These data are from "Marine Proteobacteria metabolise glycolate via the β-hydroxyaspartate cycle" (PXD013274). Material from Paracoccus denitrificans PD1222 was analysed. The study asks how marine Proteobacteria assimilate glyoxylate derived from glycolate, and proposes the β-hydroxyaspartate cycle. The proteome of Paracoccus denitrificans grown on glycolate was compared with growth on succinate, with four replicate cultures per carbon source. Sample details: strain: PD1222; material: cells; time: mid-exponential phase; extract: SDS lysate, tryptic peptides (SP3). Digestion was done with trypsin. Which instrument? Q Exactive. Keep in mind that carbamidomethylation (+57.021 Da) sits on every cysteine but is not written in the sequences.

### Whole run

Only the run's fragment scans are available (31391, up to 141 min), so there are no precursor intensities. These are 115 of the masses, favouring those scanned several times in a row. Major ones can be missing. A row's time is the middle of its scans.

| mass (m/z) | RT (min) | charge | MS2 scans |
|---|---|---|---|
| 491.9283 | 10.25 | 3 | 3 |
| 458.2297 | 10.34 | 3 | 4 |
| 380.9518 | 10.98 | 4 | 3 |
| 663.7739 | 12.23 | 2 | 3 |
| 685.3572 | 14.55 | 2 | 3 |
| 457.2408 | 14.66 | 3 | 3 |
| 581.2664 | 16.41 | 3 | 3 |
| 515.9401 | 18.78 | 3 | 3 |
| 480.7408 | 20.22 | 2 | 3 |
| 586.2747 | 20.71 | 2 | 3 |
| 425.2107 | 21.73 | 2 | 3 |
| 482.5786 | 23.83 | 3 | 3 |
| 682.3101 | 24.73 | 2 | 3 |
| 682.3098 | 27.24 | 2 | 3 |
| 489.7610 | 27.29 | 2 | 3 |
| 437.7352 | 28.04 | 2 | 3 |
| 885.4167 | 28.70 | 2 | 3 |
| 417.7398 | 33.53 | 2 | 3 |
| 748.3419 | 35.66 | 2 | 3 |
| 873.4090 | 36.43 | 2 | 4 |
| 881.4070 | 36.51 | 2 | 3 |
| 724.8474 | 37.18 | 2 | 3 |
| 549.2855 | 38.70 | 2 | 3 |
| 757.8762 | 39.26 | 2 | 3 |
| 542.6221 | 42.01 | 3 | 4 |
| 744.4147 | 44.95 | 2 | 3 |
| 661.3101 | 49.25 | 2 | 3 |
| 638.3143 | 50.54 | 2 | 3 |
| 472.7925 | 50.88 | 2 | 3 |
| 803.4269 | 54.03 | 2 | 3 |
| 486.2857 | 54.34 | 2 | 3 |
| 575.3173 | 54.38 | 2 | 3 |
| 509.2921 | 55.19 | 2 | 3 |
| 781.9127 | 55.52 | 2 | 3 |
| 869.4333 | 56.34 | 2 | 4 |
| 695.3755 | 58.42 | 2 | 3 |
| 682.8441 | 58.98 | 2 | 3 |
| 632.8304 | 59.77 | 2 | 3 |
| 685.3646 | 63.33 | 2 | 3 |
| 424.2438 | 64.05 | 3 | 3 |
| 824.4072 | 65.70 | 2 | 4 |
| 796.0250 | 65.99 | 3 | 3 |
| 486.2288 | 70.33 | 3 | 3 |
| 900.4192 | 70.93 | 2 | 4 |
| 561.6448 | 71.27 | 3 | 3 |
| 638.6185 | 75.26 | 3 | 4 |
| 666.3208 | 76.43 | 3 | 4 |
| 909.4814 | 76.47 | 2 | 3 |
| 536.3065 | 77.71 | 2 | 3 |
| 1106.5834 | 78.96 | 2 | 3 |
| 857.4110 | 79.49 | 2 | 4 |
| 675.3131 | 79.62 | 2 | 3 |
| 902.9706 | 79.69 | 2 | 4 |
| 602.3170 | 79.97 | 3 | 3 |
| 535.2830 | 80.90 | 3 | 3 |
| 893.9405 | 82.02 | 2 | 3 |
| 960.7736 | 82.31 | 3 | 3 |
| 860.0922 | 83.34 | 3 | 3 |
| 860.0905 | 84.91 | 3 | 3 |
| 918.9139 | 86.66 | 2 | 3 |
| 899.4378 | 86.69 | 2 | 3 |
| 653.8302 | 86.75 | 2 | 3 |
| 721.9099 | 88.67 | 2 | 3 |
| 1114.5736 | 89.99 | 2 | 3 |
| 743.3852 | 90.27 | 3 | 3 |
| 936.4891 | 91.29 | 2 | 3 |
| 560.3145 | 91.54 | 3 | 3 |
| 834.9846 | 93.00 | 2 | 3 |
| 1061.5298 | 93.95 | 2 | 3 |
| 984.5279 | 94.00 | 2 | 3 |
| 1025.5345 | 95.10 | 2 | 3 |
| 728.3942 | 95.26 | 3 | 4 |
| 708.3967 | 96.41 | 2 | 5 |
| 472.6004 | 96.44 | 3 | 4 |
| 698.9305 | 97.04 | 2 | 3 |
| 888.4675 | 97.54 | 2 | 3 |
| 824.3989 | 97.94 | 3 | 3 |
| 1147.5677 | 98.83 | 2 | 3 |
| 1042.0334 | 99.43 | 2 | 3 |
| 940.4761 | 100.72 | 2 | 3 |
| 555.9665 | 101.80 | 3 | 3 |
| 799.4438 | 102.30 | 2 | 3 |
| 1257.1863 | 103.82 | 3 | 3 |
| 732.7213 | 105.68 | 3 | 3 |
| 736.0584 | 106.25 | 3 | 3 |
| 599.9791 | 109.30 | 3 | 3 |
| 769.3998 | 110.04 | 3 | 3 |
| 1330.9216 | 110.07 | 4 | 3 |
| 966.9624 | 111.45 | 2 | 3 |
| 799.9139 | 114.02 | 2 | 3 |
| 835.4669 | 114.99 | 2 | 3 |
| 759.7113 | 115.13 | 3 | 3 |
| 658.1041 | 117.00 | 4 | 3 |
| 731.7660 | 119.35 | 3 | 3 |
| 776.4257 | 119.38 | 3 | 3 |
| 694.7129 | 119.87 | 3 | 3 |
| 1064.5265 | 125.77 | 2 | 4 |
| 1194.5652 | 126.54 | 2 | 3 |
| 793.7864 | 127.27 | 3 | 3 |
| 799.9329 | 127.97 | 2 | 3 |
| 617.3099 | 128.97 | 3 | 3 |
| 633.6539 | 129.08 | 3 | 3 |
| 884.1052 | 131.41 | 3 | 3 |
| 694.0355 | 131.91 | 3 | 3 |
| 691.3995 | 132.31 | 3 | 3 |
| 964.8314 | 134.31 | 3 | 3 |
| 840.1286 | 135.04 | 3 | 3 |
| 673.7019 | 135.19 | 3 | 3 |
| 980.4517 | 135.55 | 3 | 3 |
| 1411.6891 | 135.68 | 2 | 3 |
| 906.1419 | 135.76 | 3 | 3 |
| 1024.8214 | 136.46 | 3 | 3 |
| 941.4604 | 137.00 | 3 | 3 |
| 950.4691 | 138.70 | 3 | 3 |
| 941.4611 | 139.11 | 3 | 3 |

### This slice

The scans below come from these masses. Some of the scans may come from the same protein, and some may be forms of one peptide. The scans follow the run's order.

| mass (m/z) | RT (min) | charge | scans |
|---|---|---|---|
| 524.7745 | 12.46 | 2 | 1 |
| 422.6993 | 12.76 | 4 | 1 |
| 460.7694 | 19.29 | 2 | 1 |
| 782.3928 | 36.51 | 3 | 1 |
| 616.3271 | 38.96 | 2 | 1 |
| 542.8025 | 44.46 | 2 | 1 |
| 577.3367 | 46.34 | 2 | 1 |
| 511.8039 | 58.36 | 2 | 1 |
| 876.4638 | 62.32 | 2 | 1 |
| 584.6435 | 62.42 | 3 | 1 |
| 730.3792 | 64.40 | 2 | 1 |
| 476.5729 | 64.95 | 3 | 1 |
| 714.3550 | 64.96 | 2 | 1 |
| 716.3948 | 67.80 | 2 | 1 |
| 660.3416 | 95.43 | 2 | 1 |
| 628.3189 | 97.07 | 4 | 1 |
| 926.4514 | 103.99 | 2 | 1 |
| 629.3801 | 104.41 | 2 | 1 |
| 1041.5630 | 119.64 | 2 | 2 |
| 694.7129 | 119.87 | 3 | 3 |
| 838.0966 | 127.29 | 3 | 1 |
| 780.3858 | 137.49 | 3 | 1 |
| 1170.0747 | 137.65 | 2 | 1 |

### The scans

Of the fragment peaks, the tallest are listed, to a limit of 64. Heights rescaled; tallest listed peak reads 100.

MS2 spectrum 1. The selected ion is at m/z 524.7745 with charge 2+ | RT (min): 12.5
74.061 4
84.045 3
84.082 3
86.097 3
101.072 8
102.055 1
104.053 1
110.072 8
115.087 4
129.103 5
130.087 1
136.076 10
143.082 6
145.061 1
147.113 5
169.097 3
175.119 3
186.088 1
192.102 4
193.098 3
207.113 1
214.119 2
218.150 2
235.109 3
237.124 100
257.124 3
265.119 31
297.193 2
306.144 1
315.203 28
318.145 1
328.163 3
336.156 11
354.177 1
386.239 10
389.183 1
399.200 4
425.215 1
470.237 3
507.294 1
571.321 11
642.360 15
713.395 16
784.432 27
Putative IDs: {"TYAAAGQAPAK": "99%"}
Protein: ABC transporter related protein (Pden_1855, A1B358)
Matched peaks: a1 = 74.061; imm. Q-NH3 = 84.045; imm. K-NH3 = 84.082; imm. Q = 101.072; int. AA-CO = 115.087; y1-H2O = 129.103; y1-NH3 = 130.087; imm. Y = 136.076; int. AA = 143.082; y1 = 147.113; int. AP = 169.097; int. GQ = 186.088; int. YA-CO = 207.113; int. AAA = 214.119; y2 = 218.150; int. YA = 235.109; a2 = 237.124; int. AGQ = 257.124; b2 = 265.119; y3-H2O = 297.193; int. YAA = 306.144; y3 = 315.203; b3-H2O = 318.145; int. AAGQ = 328.163; b3 = 336.156; int. GQAP = 354.177; y4 = 386.239; b4-H2O = 389.183; y6 = 571.321; y7 = 642.360; y8 = 713.395; y9 = 784.432

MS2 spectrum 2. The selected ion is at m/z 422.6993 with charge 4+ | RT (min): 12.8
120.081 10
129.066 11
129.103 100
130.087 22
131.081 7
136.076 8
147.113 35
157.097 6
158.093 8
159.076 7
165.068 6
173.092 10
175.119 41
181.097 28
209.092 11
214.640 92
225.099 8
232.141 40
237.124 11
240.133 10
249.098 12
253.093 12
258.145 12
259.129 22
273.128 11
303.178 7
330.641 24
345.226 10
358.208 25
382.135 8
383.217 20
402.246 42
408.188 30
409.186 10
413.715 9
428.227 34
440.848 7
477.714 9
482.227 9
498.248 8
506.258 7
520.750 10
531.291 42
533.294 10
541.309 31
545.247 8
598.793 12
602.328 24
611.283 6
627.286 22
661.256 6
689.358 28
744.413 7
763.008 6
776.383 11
Putative IDs: {"QPAEHDPSHSAEGLGR": "99%"}
Protein: Phosphogluconate dehydratase (edd, A1B3F3)
Matched peaks: y1-NH3 = 158.093; y1 = 175.119; b2-NH3 = 209.092; y2 = 232.141; b5-H2O++ = 273.128; b6-H2O++ = 330.641; y3 = 345.226; int. EHD = 382.135; y4 = 402.246; b4-H2O = 408.188; int. PSHS = 409.186; y8++ = 413.715; y5 = 531.291; b5-H2O = 545.247; y6 = 602.328; b6-NH3 = 661.256; y7 = 689.358

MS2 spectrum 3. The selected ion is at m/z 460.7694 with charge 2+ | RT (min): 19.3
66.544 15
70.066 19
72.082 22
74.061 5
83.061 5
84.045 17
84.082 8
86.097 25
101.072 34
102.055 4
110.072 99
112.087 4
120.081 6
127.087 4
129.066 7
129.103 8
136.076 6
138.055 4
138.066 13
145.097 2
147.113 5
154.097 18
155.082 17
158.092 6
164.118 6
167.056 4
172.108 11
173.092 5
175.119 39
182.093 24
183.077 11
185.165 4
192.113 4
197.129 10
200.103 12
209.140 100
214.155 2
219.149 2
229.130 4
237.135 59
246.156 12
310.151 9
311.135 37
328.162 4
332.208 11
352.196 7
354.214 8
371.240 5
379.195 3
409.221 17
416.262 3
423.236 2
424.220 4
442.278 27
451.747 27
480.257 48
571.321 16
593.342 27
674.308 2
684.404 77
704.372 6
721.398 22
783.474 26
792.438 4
Putative IDs: {"HVIEAPVR": "99%"}
Protein: Phosphogluconate dehydratase (edd, A1B3F3)
Matched peaks: imm. P = 70.066; imm. V = 72.082; imm. E-H2O = 84.045; imm. L/I = 86.097; imm. E = 102.055; imm. H = 110.072; imm. R-NH3 = 112.087; y1-NH3 = 158.092; y1 = 175.119; int. PV = 197.129; a2 = 209.140; b2 = 237.135; b3-H2O = 332.208; y3-NH3 = 354.214; y3 = 371.240; y4 = 442.278; y5 = 571.321; y6 = 684.404; y7 = 783.474
Apparently also in the isolation window: QAQIAYAR, charge 2, m/z 460.75; its peaks: b2 = 200.103; y2 = 246.156; b3 = 328.162; y3 = 409.221; y4 = 480.257; y5 = 593.342; y6 = 721.398; y7 = 792.438

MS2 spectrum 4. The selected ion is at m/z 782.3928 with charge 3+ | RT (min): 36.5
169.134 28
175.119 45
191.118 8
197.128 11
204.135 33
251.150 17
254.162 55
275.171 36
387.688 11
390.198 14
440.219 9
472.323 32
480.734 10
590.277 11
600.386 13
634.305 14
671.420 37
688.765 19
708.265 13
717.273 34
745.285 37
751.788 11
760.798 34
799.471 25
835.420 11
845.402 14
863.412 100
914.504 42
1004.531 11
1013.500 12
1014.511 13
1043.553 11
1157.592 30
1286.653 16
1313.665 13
Putative IDs: {"RPHQDGTAPVENEDQAQALIR": "99%"}
Protein: Oxidoreductase domain protein (Pden_1680, A1B2N3)
Matched peaks: int. PV-CO = 169.134; y1 = 175.119; int. PV = 197.128; b2 = 254.162; b7-H2O++ = 387.688; y4 = 472.323; b9++ = 480.734; y5 = 600.386; b5 = 634.305; y6 = 671.420; y7 = 799.471; a8 = 835.420; b8-H2O = 845.402; b8 = 863.412; y8 = 914.504; y9 = 1043.553; y10 = 1157.592; y11 = 1286.653

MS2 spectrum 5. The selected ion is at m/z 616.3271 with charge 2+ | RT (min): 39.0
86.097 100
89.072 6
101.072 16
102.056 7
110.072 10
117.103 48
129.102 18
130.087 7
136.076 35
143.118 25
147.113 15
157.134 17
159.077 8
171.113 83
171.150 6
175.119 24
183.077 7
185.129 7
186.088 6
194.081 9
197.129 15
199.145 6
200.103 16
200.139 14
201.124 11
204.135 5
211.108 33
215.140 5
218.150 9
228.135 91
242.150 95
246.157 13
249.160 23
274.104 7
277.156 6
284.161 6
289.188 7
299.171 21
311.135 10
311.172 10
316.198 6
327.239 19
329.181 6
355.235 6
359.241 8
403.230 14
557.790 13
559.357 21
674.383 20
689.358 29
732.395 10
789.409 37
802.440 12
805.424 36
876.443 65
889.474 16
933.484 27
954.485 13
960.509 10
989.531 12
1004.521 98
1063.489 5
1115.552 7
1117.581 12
Putative IDs: {"VQAQMDTVIAR": "99%"}
Protein: Oxidoreductase domain protein (Pden_1680, A1B2N3)
Matched peaks: imm. L/I = 86.097; imm. Q = 101.072; y1 = 175.119; a2 = 200.139; b2-NH3 = 211.108; b2 = 228.135; y2 = 246.157; b3 = 299.171; y6-NH3++ = 329.181; y3 = 359.241; y10-H2O++ = 557.790; y5 = 559.357; y6 = 674.383; y7 = 805.424; y8 = 933.484; y9 = 1004.521; y10-NH3 = 1115.552
Apparently also in the isolation window: LGALSGSEINAAK, charge 2, m/z 615.84; its peaks: y1 = 147.113; b2 = 171.113; y2 = 218.150; b3 = 242.150; y3 = 289.188; b4 = 355.235; y4 = 403.230; y7 = 732.395; y8 = 789.409; y9 = 876.443; y10 = 989.531; y12 = 1117.581

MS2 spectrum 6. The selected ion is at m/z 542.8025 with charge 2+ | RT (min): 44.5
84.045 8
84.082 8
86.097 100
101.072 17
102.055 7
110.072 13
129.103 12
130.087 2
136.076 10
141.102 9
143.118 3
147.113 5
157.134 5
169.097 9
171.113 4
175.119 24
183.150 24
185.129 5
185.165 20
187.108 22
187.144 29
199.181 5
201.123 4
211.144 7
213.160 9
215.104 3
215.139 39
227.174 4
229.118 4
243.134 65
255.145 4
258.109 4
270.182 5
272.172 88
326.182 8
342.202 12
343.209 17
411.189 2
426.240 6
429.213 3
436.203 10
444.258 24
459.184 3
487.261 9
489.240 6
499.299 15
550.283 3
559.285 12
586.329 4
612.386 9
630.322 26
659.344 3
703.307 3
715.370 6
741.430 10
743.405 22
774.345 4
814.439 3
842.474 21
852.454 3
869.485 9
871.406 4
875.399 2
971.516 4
Putative IDs: {"LEVLADTPAR": "98%"}
Protein: Oxidoreductase domain protein (Pden_1680, A1B2N3)
Matched peaks: imm. E-H2O = 84.045; imm. L/I = 86.097; imm. E = 102.055; int. PA-CO = 141.102; int. LA-CO = 157.134; int. PA = 169.097; y1 = 175.119; int. LA = 185.129; int. VL-CO = 185.165; int. EV-CO = 201.123; int. VL = 213.160; a2 = 215.139; int. EV = 229.118; b2 = 243.134; y3-NH3 = 326.182; b3 = 342.202; y3 = 343.209; y4 = 444.258; y5 = 559.285; y6 = 630.322; y7 = 743.405; y8 = 842.474; y9 = 971.516

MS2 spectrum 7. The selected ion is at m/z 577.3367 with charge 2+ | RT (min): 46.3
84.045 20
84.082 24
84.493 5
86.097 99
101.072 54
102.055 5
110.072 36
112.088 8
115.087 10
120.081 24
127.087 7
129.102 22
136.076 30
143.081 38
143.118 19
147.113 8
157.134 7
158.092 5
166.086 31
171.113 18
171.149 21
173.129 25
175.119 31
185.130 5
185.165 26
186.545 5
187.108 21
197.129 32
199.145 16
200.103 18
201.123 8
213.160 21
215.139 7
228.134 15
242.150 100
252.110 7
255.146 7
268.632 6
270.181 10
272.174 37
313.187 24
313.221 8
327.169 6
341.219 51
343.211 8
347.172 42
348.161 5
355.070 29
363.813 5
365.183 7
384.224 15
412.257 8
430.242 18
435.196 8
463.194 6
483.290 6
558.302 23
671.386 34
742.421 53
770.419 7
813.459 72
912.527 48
Putative IDs: {"AAVVAALQSAPR": "99%"}
Protein: DUF4440 domain-containing protein (Pden_3657, A1B880)
Matched peaks: imm. Q-NH3 = 84.045; imm. L/I = 86.097; imm. Q = 101.072; imm. R-NH3 = 112.088; a2 = 115.087; b2 = 143.081; int. AV-CO = 143.118; int. AL-CO = 157.134; y1-NH3 = 158.092; int. AV = 171.113; int. VV-CO = 171.149; y1 = 175.119; int. AL = 185.130; int. VV = 199.145; b3 = 242.150; y2-NH3 = 255.146; int. AVV = 270.181; y2 = 272.174; int. ALQ = 313.187; b4 = 341.219; y3 = 343.211; int. AALQ = 384.224; b5 = 412.257; y4 = 430.242; b6 = 483.290; y5 = 558.302; y6 = 671.386; y7 = 742.421; y8 = 813.459; y9 = 912.527

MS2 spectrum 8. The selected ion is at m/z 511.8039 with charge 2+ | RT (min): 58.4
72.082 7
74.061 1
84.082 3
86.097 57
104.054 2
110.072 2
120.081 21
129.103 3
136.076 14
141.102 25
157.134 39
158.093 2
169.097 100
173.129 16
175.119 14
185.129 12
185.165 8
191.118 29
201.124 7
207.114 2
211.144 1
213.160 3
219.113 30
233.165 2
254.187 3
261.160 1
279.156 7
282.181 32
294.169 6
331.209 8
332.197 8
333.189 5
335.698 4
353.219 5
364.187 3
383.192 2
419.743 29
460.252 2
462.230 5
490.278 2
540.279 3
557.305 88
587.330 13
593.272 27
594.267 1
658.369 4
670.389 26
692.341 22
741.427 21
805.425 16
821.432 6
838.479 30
Putative IDs: {"ALPALPEGVR": "99%"}
Protein: ABC transporter related protein (Pden_1855, A1B358)
Matched peaks: imm. V = 72.082; imm. L/I = 86.097; int. PA-CO = 141.102; a2 = 157.134; y1-NH3 = 158.093; int. PA = 169.097; y1 = 175.119; b2 = 185.129; int. LP = 211.144; a3 = 254.187; y5++ = 279.156; b3 = 282.181; y3 = 331.209; y6++ = 335.698; b4 = 353.219; int. PEGV = 383.192; y8++ = 419.743; y4 = 460.252; y5-NH3 = 540.279; y5 = 557.305; y6 = 670.389; y7 = 741.427; y8 = 838.479
Apparently also in the isolation window: AFLVMESAR, charge 2, m/z 512.27; its peaks: b2 = 219.113; b3 = 332.197; y3 = 333.189; y4 = 462.230; y5 = 593.272; y6 = 692.341; y7 = 805.425

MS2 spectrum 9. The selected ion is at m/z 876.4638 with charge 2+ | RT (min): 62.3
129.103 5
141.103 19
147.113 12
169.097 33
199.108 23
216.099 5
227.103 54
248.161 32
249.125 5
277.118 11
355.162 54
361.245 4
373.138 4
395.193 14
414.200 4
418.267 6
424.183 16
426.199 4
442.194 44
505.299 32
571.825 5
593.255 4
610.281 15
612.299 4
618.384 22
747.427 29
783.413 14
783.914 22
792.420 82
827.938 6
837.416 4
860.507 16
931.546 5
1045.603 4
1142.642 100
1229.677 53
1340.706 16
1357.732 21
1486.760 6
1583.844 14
Putative IDs: {"PAPEQSPNAIEISGLTK": "99%"}
Protein: ABC transporter related protein (Pden_1855, A1B358)
Matched peaks: y1-H2O = 129.103; a2 = 141.103; y1 = 147.113; b2 = 169.097; int. PE-CO = 199.108; int. QS = 216.099; int. PE = 227.103; y2 = 248.161; int. PEQ = 355.162; y3 = 361.245; b4 = 395.193; y4 = 418.267; int. APEQ = 426.199; int. PEQS = 442.194; y5 = 505.299; y11++ = 571.825; b6-NH3 = 593.255; b6 = 610.281; y6 = 618.384; y7 = 747.427; y15-H2O++ = 783.413; y15-H2O++ iso1 = 783.914; y15++ = 792.420; y16++ = 827.938; y8 = 860.507; y9 = 931.546; y11 = 1142.642; y12 = 1229.677; y13-NH3 = 1340.706; y13 = 1357.732; y15 = 1583.844

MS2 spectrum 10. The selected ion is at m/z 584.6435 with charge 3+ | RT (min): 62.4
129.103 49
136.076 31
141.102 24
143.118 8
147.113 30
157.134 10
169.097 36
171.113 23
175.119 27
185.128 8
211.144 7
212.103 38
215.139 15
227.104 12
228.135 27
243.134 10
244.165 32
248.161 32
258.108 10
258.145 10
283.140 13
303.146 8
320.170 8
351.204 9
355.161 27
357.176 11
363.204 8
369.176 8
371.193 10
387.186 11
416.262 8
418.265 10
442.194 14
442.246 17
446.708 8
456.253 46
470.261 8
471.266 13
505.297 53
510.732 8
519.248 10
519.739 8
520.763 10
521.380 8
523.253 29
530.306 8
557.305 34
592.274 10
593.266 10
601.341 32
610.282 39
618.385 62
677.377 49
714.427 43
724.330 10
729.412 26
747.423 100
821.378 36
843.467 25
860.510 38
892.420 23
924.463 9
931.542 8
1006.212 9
The same neutral mass as scan 9, in a different charge state and at about the same time. Shared peaks include that scan's y1, y2, y4, y5, y6, y7, y8 and y9.
Putative IDs: {"PAPEQSPNAIEISGLTK": "99%"}
Protein: ABC transporter related protein (Pden_1855, A1B358)
Matched peaks: y1-H2O = 129.103; a2 = 141.102; int. GL-CO = 143.118; y1 = 147.113; int. AI-CO = 157.134; b2 = 169.097; int. GL = 171.113; int. AI = 185.128; int. PN = 212.103; int. LT = 215.139; int. PE = 227.104; int. IE = 243.134; y2 = 248.161; int. EQ = 258.108; int. ISG = 258.145; int. PNA = 283.140; int. PEQ = 355.161; int. EISG = 387.186; y4 = 418.265; int. PEQS = 442.194; y5 = 505.297; b5 = 523.253; b6-H2O = 592.274; b6-NH3 = 593.266; b6 = 610.282; y6 = 618.385; y7-H2O = 729.412; y7 = 747.423; b8 = 821.378; y8 = 860.510; b9 = 892.420; y9 = 931.542
Apparently also in the isolation window: YRPLFPHELGQIAGR, charge 3, m/z 585.32; its peaks: y1 = 175.119; b2 = 320.170; y4 = 416.262; b4 = 530.306; y6 = 601.341; b5 = 677.377; y7 = 714.427; y8 = 843.467

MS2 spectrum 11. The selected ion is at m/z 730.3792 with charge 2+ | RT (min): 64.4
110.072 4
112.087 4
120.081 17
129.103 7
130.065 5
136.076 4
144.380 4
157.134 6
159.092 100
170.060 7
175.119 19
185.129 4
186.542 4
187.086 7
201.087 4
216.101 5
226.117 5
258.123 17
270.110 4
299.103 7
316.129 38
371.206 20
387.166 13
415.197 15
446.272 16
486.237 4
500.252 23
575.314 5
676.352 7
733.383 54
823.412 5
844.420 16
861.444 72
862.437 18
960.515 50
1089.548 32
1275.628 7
Putative IDs: {"LAWEVQGTEGTLR": "99%"}
Protein: Oxidoreductase domain protein (Pden_1680, A1B2N3)
Matched peaks: imm. R-NH3 = 112.087; a2 = 157.134; imm. W = 159.092; y1 = 175.119; b2 = 185.129; int. AW = 258.123; int. WE = 316.129; b3 = 371.206; int. AWE = 387.166; int. WEV = 415.197; y4 = 446.272; int. AWEV = 486.237; b4 = 500.252; y5 = 575.314; y6 = 676.352; y7 = 733.383; y8-NH3 = 844.420; y8 = 861.444; y9 = 960.515; y10 = 1089.548; y11 = 1275.628

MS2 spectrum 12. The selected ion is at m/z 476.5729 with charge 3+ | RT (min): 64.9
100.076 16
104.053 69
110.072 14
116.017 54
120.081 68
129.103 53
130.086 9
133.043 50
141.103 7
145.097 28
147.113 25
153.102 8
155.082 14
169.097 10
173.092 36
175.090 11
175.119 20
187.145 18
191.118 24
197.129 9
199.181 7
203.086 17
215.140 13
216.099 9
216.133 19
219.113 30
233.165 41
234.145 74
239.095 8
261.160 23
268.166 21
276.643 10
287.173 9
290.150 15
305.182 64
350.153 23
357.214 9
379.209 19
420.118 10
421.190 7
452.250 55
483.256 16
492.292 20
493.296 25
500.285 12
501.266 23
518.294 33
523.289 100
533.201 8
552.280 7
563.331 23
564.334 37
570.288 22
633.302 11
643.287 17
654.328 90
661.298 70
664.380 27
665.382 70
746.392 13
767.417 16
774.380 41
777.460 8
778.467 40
Putative IDs: {"KLDGSCLMAFASK": "99%"}
Protein: DUF4440 domain-containing protein (Pden_3657, A1B880)
Matched peaks: imm. M = 104.053; imm. F = 120.081; y1-H2O = 129.103; y1-NH3 = 130.086; imm. C(cam) = 133.043; y1 = 147.113; int. MA-CO = 175.090; int. AF-CO = 191.118; int. MA = 203.086; y2-H2O = 216.133; int. AF = 219.113; y2 = 234.145; y3-H2O = 287.173; int. AFA = 290.150; y3 = 305.182; int. MAF = 350.153; b3 = 357.214; int. DGSC = 420.118; int. MAFA = 421.190; y4 = 452.250; b5-H2O = 483.256; b5 = 501.266; y5 = 523.289; a6 = 633.302; b6-H2O = 643.287; y6 = 654.328; b6 = 661.298; a7 = 746.392; y7 = 767.417; b7 = 774.380
Apparently also in the isolation window: ATLTALGFR, charge 2, m/z 475.28; its peaks: b2 = 173.092; y1 = 175.119; y3 = 379.209; y4 = 492.292; y5 = 563.331; y6 = 664.380; y7 = 777.460

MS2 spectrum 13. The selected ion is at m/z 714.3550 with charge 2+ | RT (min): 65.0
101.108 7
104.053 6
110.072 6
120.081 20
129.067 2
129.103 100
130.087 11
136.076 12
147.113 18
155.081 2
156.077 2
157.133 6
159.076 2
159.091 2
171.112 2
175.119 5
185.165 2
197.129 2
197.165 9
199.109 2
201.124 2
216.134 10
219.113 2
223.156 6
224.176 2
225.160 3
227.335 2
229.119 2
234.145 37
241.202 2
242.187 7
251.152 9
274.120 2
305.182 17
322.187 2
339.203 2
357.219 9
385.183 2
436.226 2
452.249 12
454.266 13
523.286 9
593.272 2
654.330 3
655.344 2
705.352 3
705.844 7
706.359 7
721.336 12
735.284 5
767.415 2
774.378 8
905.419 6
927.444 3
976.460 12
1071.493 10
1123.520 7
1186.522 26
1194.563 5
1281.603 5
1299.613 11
Same neutral mass as scan 12, in a different charge state and at about the same time. Shared peaks include scan 12's b7, y1, y2, y3, y4, y5, y6 and y7.
Putative IDs: {"KLDGSCLMAFASK": "99%"}
Protein: DUF4440 domain-containing protein (Pden_3657, A1B880)
Matched peaks: a1 = 101.108; imm. M = 104.053; imm. F = 120.081; y1-H2O = 129.103; y1-NH3 = 130.087; y1 = 147.113; int. AS = 159.076; int. LD-CO = 201.124; y2-H2O = 216.134; int. AF = 219.113; b2-H2O = 224.176; b2-NH3 = 225.160; int. LD = 229.119; y2 = 234.145; b2 = 242.187; int. CL = 274.120; y3 = 305.182; b3-H2O = 339.203; b3 = 357.219; y4 = 452.249; y5 = 523.286; y6 = 654.330; precursor-H2O++ = 705.352; precursor-NH3++ = 705.844; y7 = 767.415; b7 = 774.378; b8 = 905.419; y8 = 927.444; b9 = 976.460; y10 = 1071.493; b10 = 1123.520; y11 = 1186.522; b11 = 1194.563; b12 = 1281.603; y12 = 1299.613

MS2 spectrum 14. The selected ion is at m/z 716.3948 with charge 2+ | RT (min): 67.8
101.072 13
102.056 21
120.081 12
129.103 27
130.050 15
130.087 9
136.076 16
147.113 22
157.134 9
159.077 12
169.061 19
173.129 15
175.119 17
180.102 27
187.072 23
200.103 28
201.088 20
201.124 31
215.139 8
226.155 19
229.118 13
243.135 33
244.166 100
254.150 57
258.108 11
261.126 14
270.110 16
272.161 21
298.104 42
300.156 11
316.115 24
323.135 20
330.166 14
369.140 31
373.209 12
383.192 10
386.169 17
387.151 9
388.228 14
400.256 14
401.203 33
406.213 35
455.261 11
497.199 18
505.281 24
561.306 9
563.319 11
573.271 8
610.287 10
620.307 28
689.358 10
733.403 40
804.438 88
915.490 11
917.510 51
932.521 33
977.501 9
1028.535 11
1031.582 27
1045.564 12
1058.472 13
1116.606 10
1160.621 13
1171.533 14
Putative IDs: {"ASLEVQAGLYGVPK": "99%"}
Protein: ABC transporter related protein (Pden_1855, A1B358)
Matched peaks: imm. Q = 101.072; imm. E = 102.056; y1-H2O = 129.103; y1-NH3 = 130.087; imm. Y = 136.076; y1 = 147.113; b2 = 159.077; y2-H2O = 226.155; y2 = 244.166; b3-H2O = 254.150; b3 = 272.161; int. SLE = 330.166; a4 = 373.209; b4-H2O = 383.192; y4 = 400.256; b4 = 401.203; y5 = 563.319; y9-NH3 = 915.490; y9 = 932.521; y10 = 1031.582; y11 = 1160.621
Apparently also in the isolation window: EGEAQLALDVCVK, charge 2, m/z 716.36; its peaks: b2 = 187.072; b3 = 316.115; b4 = 387.151; y3 = 406.213; y4 = 505.281; y5 = 620.307; y8 = 917.510; y10 = 1116.606

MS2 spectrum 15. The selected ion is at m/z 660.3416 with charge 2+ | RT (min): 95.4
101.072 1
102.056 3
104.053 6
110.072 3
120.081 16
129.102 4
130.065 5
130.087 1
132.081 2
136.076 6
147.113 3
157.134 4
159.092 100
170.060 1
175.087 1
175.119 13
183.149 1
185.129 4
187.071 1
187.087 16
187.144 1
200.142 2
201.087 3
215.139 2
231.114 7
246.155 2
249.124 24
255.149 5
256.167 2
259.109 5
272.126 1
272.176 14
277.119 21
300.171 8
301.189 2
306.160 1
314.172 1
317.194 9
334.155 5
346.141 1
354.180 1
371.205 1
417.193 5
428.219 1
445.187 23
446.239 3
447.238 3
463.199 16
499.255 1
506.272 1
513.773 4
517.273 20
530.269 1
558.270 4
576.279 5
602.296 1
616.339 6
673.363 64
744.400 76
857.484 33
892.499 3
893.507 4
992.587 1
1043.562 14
Putative IDs: {"EFWLAGVAEAAR": "99%"}
Protein: DUF4440 domain-containing protein (Pden_3657, A1B880)
Matched peaks: a1 = 102.056; imm. F = 120.081; int. LA-CO = 157.134; imm. W = 159.092; y1 = 175.119; int. LA = 185.129; int. AE = 201.087; y2 = 246.155; a2 = 249.124; b2-H2O = 259.109; int. AEA = 272.126; b2 = 277.119; y3-NH3 = 300.171; int. FW-CO = 306.160; y3 = 317.194; int. FW = 334.155; int. WLA = 371.205; b3-H2O = 445.187; y4 = 446.239; int. FWL = 447.238; b3 = 463.199; y10-NH3++ = 513.773; y5 = 517.273; b4-H2O = 558.270; b4 = 576.279; y6 = 616.339; y7 = 673.363; y8 = 744.400; y9 = 857.484; y10 = 1043.562

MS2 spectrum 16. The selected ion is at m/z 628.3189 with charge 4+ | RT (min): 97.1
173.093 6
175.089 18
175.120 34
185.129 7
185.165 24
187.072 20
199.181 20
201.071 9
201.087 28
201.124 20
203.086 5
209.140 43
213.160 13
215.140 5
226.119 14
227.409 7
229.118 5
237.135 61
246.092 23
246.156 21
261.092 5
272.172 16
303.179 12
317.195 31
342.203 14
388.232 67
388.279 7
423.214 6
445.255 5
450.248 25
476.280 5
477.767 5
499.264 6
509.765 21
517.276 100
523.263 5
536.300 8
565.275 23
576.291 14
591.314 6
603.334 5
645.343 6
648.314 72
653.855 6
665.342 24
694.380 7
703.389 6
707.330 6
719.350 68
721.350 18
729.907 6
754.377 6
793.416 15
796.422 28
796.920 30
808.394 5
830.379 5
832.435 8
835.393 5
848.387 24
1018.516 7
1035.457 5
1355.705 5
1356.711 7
Putative IDs: {"HVWLEKPMALTVADAEAMEAAAR": "99%"}
Protein: Oxidoreductase domain protein (Pden_1680, A1B2N3)
Matched peaks: int. AE-CO = 173.093; int. MA-CO = 175.089; y1 = 175.120; int. AL = 185.129; int. AD = 187.072; int. AE = 201.087; int. TV = 201.124; int. MA = 203.086; a2 = 209.140; int. LT = 215.140; b2 = 237.135; y2 = 246.156; int. ME = 261.092; y3 = 317.195; y4 = 388.232; b3 = 423.214; y5-H2O = 499.264; y5 = 517.276; b4 = 536.300; b10++ = 603.334; b11-NH3++ = 645.343; y6 = 648.314; b11++ = 653.855; b5 = 665.342; b12-H2O++ = 694.380; b12++ = 703.389; y7 = 719.350; b13-H2O++ = 729.907; b14++ = 796.422; b14++ iso1 = 796.920; y8-H2O = 830.379; y8 = 848.387

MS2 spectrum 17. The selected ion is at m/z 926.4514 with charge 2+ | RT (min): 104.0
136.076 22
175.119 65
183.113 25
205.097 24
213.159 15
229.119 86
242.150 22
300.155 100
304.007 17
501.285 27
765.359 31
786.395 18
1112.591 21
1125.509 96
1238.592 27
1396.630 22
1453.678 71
Putative IDs: {"LDAVGGTLSCLAAGFEDR": "90%"}
Protein: Phosphogluconate dehydratase (edd, A1B3F3)
Matched peaks: y1 = 175.119; int. GF = 205.097; b2 = 229.119; b3 = 300.155; y7 = 765.359; y10 = 1125.509; y11 = 1238.592; y13 = 1396.630; y14 = 1453.678

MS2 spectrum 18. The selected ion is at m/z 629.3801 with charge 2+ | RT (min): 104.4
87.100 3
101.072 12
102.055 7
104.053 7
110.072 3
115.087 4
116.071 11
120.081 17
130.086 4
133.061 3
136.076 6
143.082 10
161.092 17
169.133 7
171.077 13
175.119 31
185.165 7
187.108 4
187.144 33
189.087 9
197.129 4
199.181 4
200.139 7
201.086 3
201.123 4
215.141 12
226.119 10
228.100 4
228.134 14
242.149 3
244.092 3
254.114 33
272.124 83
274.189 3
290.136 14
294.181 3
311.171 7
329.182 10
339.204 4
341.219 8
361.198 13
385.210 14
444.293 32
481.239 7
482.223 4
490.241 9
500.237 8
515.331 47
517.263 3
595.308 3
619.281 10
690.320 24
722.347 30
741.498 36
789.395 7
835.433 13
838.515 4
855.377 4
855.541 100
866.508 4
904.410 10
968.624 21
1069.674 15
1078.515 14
Putative IDs: {"STTINILAGLVR": "99%"}
Protein: ABC transporter related protein (Pden_1855, A1B358)
Matched peaks: a2 = 161.092; b2-H2O = 171.077; y1 = 175.119; int. TI-CO = 187.144; b2 = 189.087; int. TI-H2O = 197.129; int. IN-CO = 200.139; int. TI = 215.141; int. IN = 228.134; int. LAG = 242.149; b3-H2O = 272.124; y2 = 274.189; b3 = 290.136; int. TIN-H2O = 311.171; int. TIN = 329.182; int. INI = 341.219; b4-H2O = 385.210; y4 = 444.293; b5-NH3 = 500.237; y5 = 515.331; b5 = 517.263; y7 = 741.498; y8-NH3 = 838.515; y8 = 855.541; y9 = 968.624; y10 = 1069.674
Apparently also in the isolation window: QPIRDELQDVAEEWR, charge 3, m/z 628.65; its peaks: b2 = 226.119; b3 = 339.204; y2 = 361.198; y3 = 490.241; y4 = 619.281; y5 = 690.320; y6 = 789.395

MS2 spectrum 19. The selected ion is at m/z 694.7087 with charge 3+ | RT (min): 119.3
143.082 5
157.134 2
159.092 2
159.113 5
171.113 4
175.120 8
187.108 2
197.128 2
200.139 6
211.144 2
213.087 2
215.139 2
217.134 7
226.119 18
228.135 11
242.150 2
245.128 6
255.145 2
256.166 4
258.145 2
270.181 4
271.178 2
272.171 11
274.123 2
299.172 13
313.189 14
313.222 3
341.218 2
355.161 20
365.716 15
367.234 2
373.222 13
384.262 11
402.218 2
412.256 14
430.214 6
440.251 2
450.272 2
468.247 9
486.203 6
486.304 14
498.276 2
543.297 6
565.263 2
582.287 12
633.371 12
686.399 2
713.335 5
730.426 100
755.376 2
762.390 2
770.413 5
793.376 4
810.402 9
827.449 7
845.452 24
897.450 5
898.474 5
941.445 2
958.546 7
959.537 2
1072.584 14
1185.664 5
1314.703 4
Putative IDs: {"AAIGVMPQELNIDPFLTPR": "99%"}
Protein: ABC transporter related protein (Pden_1855, A1B358)
Matched peaks: b2 = 143.082; int. IG = 171.113; y1 = 175.120; int. LT-H2O = 197.128; int. LN-CO = 200.139; int. DP = 213.087; int. LT = 215.139; int. PF-CO = 217.134; int. PQ = 226.119; int. LN = 228.135; int. AIG = 242.150; int. PF = 245.128; y2-NH3 = 255.145; b3 = 256.166; int. IGV = 270.181; y2 = 272.171; b4 = 313.189; int. LNI = 341.218; int. PQE = 355.161; y6++ = 365.716; y3 = 373.222; a5 = 384.262; b5 = 412.256; int. PQEL = 468.247; int. MPQE = 486.203; y4 = 486.304; b6 = 543.297; int. PQELN = 582.287; y5 = 633.371; y6 = 730.426; y13++ = 770.413; y7-H2O = 827.449; y7 = 845.452; b9 = 897.450; y8 = 958.546; y9 = 1072.584; y10 = 1185.664; y11 = 1314.703

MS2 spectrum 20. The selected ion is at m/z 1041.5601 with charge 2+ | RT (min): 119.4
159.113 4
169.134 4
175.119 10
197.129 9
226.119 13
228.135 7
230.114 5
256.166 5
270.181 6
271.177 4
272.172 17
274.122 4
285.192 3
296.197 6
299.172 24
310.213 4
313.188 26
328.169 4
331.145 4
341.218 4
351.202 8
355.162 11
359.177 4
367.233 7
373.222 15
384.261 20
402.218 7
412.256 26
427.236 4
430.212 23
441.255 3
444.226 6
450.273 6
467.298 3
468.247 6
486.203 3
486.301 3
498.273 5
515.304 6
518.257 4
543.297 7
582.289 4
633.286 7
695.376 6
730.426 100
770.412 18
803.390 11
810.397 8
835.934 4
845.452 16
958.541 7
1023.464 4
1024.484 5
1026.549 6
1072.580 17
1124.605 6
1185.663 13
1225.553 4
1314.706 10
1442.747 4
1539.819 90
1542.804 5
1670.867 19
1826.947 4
The same neutral mass as scan 19, in a different charge state and at about the same time. Shared peaks include that scan's y4, y6, y7, y8, y9, y10, y11 and y13++.
Putative IDs: {"AAIGVMPQELNIDPFLTPR": "99%"}
Protein: ABC transporter related protein (Pden_1855, A1B358)
Matched peaks: y1 = 175.119; int. PQ = 226.119; int. LN = 228.135; b3 = 256.166; int. IGV = 270.181; y2 = 272.172; a4 = 285.192; b4 = 313.188; int. VMP = 328.169; int. LNI = 341.218; int. PQE = 355.162; y3 = 373.222; a5 = 384.261; b5 = 412.256; int. PQEL = 468.247; int. MPQE = 486.203; y4 = 486.301; a6 = 515.304; b6 = 543.297; int. PQELN = 582.289; int. PQELNI = 695.376; y6 = 730.426; y13++ = 770.412; y14++ = 835.934; y7 = 845.452; y8 = 958.541; y9 = 1072.580; y10 = 1185.663; y11 = 1314.706; y13 = 1539.819; y14 = 1670.867; y16 = 1826.947

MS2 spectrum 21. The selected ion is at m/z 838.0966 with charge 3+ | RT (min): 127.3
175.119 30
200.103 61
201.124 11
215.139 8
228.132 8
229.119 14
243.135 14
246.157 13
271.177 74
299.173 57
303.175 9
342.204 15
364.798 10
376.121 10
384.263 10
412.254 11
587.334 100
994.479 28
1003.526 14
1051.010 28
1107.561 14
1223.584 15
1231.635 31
Putative IDs: {"AAGVILDLEDFHDLSETVPLMAR": "90%"}
Protein: Phosphogluconate dehydratase (edd, A1B3F3)
Matched peaks: y1 = 175.119; b3 = 200.103; int. LS = 201.124; int. LE-CO = 215.139; int. LD = 229.119; int. LE = 243.135; y2 = 246.157; a4 = 271.177; b4 = 299.173; int. ILD = 342.204; a5 = 384.263; b5 = 412.254; y5 = 587.334; y17++ = 994.479; y9 = 1003.526; y18++ = 1051.010; y19++ = 1107.561; y11 = 1231.635

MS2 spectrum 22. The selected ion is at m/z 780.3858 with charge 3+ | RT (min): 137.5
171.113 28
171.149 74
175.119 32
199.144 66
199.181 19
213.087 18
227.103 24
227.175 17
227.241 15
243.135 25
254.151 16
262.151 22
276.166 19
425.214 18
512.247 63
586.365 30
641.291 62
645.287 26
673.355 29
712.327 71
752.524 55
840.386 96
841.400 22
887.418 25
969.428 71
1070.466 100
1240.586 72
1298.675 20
Putative IDs: {"WTDELLELVGLTEQAESYSR": "99%"}
Protein: ABC transporter related protein (Pden_1855, A1B358)
Matched peaks: int. GL = 171.113; y1 = 175.119; int. LL-CO = 199.181; int. LL = 227.175; int. EL = 243.135; y2 = 262.151; y3 = 425.214; y4 = 512.247; y5 = 641.291; b5 = 645.287; y6 = 712.327; y7 = 840.386; b7 = 887.418; y8 = 969.428; y11 = 1240.586

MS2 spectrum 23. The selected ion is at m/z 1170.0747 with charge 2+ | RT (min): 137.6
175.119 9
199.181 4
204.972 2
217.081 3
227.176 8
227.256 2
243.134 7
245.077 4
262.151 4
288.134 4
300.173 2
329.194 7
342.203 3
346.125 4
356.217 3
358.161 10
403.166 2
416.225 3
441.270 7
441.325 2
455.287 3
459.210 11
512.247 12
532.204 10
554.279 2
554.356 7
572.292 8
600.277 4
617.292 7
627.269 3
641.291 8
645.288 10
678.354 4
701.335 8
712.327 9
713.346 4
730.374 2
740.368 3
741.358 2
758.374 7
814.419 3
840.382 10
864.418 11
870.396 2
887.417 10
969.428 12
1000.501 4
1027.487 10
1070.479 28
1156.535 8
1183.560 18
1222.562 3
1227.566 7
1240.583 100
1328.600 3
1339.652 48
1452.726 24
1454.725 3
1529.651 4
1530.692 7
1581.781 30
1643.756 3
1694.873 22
The same neutral mass as scan 22, at another charge and at about the same time. The peaks in common include that scan's y1, y2, y4, y5, y6, y7, y8 and y11.
Putative IDs: {"WTDELLELVGLTEQAESYSR": "99%"}
Protein: ABC transporter related protein (Pden_1855, A1B358)
Matched peaks: y1 = 175.119; int. TD = 217.081; int. EL = 243.134; int. DE = 245.077; y2 = 262.151; b2 = 288.134; int. ELV = 342.203; int. TDE = 346.125; int. ELL = 356.217; int. DEL = 358.161; b3 = 403.166; int. LELV = 455.287; int. TDEL = 459.210; y4 = 512.247; b4 = 532.204; a5 = 617.292; y5 = 641.291; b5 = 645.288; y6 = 712.327; a6 = 730.374; b6-H2O = 740.368; b6 = 758.374; y7 = 840.382; b7 = 887.417; y8 = 969.428; b8 = 1000.501; y9 = 1070.479; y10 = 1183.560; y11-H2O = 1222.562; y11 = 1240.583; y12 = 1339.652; y13 = 1452.726; y14 = 1581.781; y15 = 1694.873
Apparently also in the isolation window: LIVDLIYEGGIANMNYSISNTAEYGEYVSGPR, charge 3, m/z 1170.24; its peaks: b2 = 227.176; y3 = 329.194; y4 = 416.225; b4 = 441.270; b5 = 554.356; y6 = 678.354; y8 = 864.418; y9 = 1027.487; y10 = 1156.535; y11 = 1227.566

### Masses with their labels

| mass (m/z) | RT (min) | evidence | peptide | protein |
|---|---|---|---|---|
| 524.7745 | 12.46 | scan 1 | TYAAAGQAPAK | ABC transporter related protein (A1B358) |
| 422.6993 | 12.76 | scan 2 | QPAEHDPSHSAEGLGR | edd |
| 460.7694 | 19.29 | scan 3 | HVIEAPVR | edd |
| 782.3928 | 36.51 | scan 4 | RPHQDGTAPVENEDQAQALIR | Oxidoreductase domain protein (A1B2N3) |
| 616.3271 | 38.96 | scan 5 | VQAQMDTVIAR | Oxidoreductase domain protein (A1B2N3) |
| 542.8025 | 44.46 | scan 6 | LEVLADTPAR | Oxidoreductase domain protein (A1B2N3) |
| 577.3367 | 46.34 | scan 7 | AAVVAALQSAPR | DUF4440 domain-containing protein (A1B880) |
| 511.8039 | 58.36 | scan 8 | ALPALPEGVR | ABC transporter related protein (A1B358) |
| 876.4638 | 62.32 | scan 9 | PAPEQSPNAIEISGLTK | ABC transporter related protein (A1B358) |
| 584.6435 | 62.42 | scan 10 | PAPEQSPNAIEISGLTK | ABC transporter related protein (A1B358) |
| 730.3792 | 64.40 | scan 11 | LAWEVQGTEGTLR | Oxidoreductase domain protein (A1B2N3) |
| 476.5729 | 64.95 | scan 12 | KLDGSCLMAFASK | DUF4440 domain-containing protein (A1B880) |
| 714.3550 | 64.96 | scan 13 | KLDGSCLMAFASK | DUF4440 domain-containing protein (A1B880) |
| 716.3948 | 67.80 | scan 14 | ASLEVQAGLYGVPK | ABC transporter related protein (A1B358) |
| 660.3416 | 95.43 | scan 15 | EFWLAGVAEAAR | DUF4440 domain-containing protein (A1B880) |
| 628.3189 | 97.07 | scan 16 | HVWLEKPMALTVADAEAMEAAAR | Oxidoreductase domain protein (A1B2N3) |
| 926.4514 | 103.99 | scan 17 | LDAVGGTLSCLAAGFEDR | edd |
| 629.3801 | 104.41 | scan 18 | STTINILAGLVR | ABC transporter related protein (A1B358) |
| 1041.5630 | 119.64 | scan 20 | AAIGVMPQELNIDPFLTPR | ABC transporter related protein (A1B358) |
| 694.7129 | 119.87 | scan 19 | AAIGVMPQELNIDPFLTPR | ABC transporter related protein (A1B358) |
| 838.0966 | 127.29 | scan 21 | AAGVILDLEDFHDLSETVPLMAR | edd |
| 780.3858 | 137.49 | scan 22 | WTDELLELVGLTEQAESYSR | ABC transporter related protein (A1B358) |
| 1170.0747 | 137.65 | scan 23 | WTDELLELVGLTEQAESYSR | ABC transporter related protein (A1B358) |

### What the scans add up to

- Scans 1, 8, 9, 10, 14, 18, 19, 20, 22 and 23: 7 peptides of ABC transporter related protein (Pden_1855, A1B358). These scans cover residues 2-29, 56-67, 89-121, 125-144 and 250-259 of its 319 residues.
- Scans 2, 3, 17 and 21: 4 peptides of Phosphogluconate dehydratase (edd, A1B3F3). These scans cover residues 313-335, 442-449 and 546-579 of its 600 residues.
- Scans 4, 5, 6, 11 and 16: 5 peptides of Oxidoreductase domain protein (Pden_1680, A1B2N3). These scans cover residues 40-49, 101-123, 210-241 and 263-275 of its 372 residues.
- Scans 7, 12, 13 and 15: 3 peptides of DUF4440 domain-containing protein (Pden_3657, A1B880). These scans cover residues 11-35 and 41-52 of its 111 residues.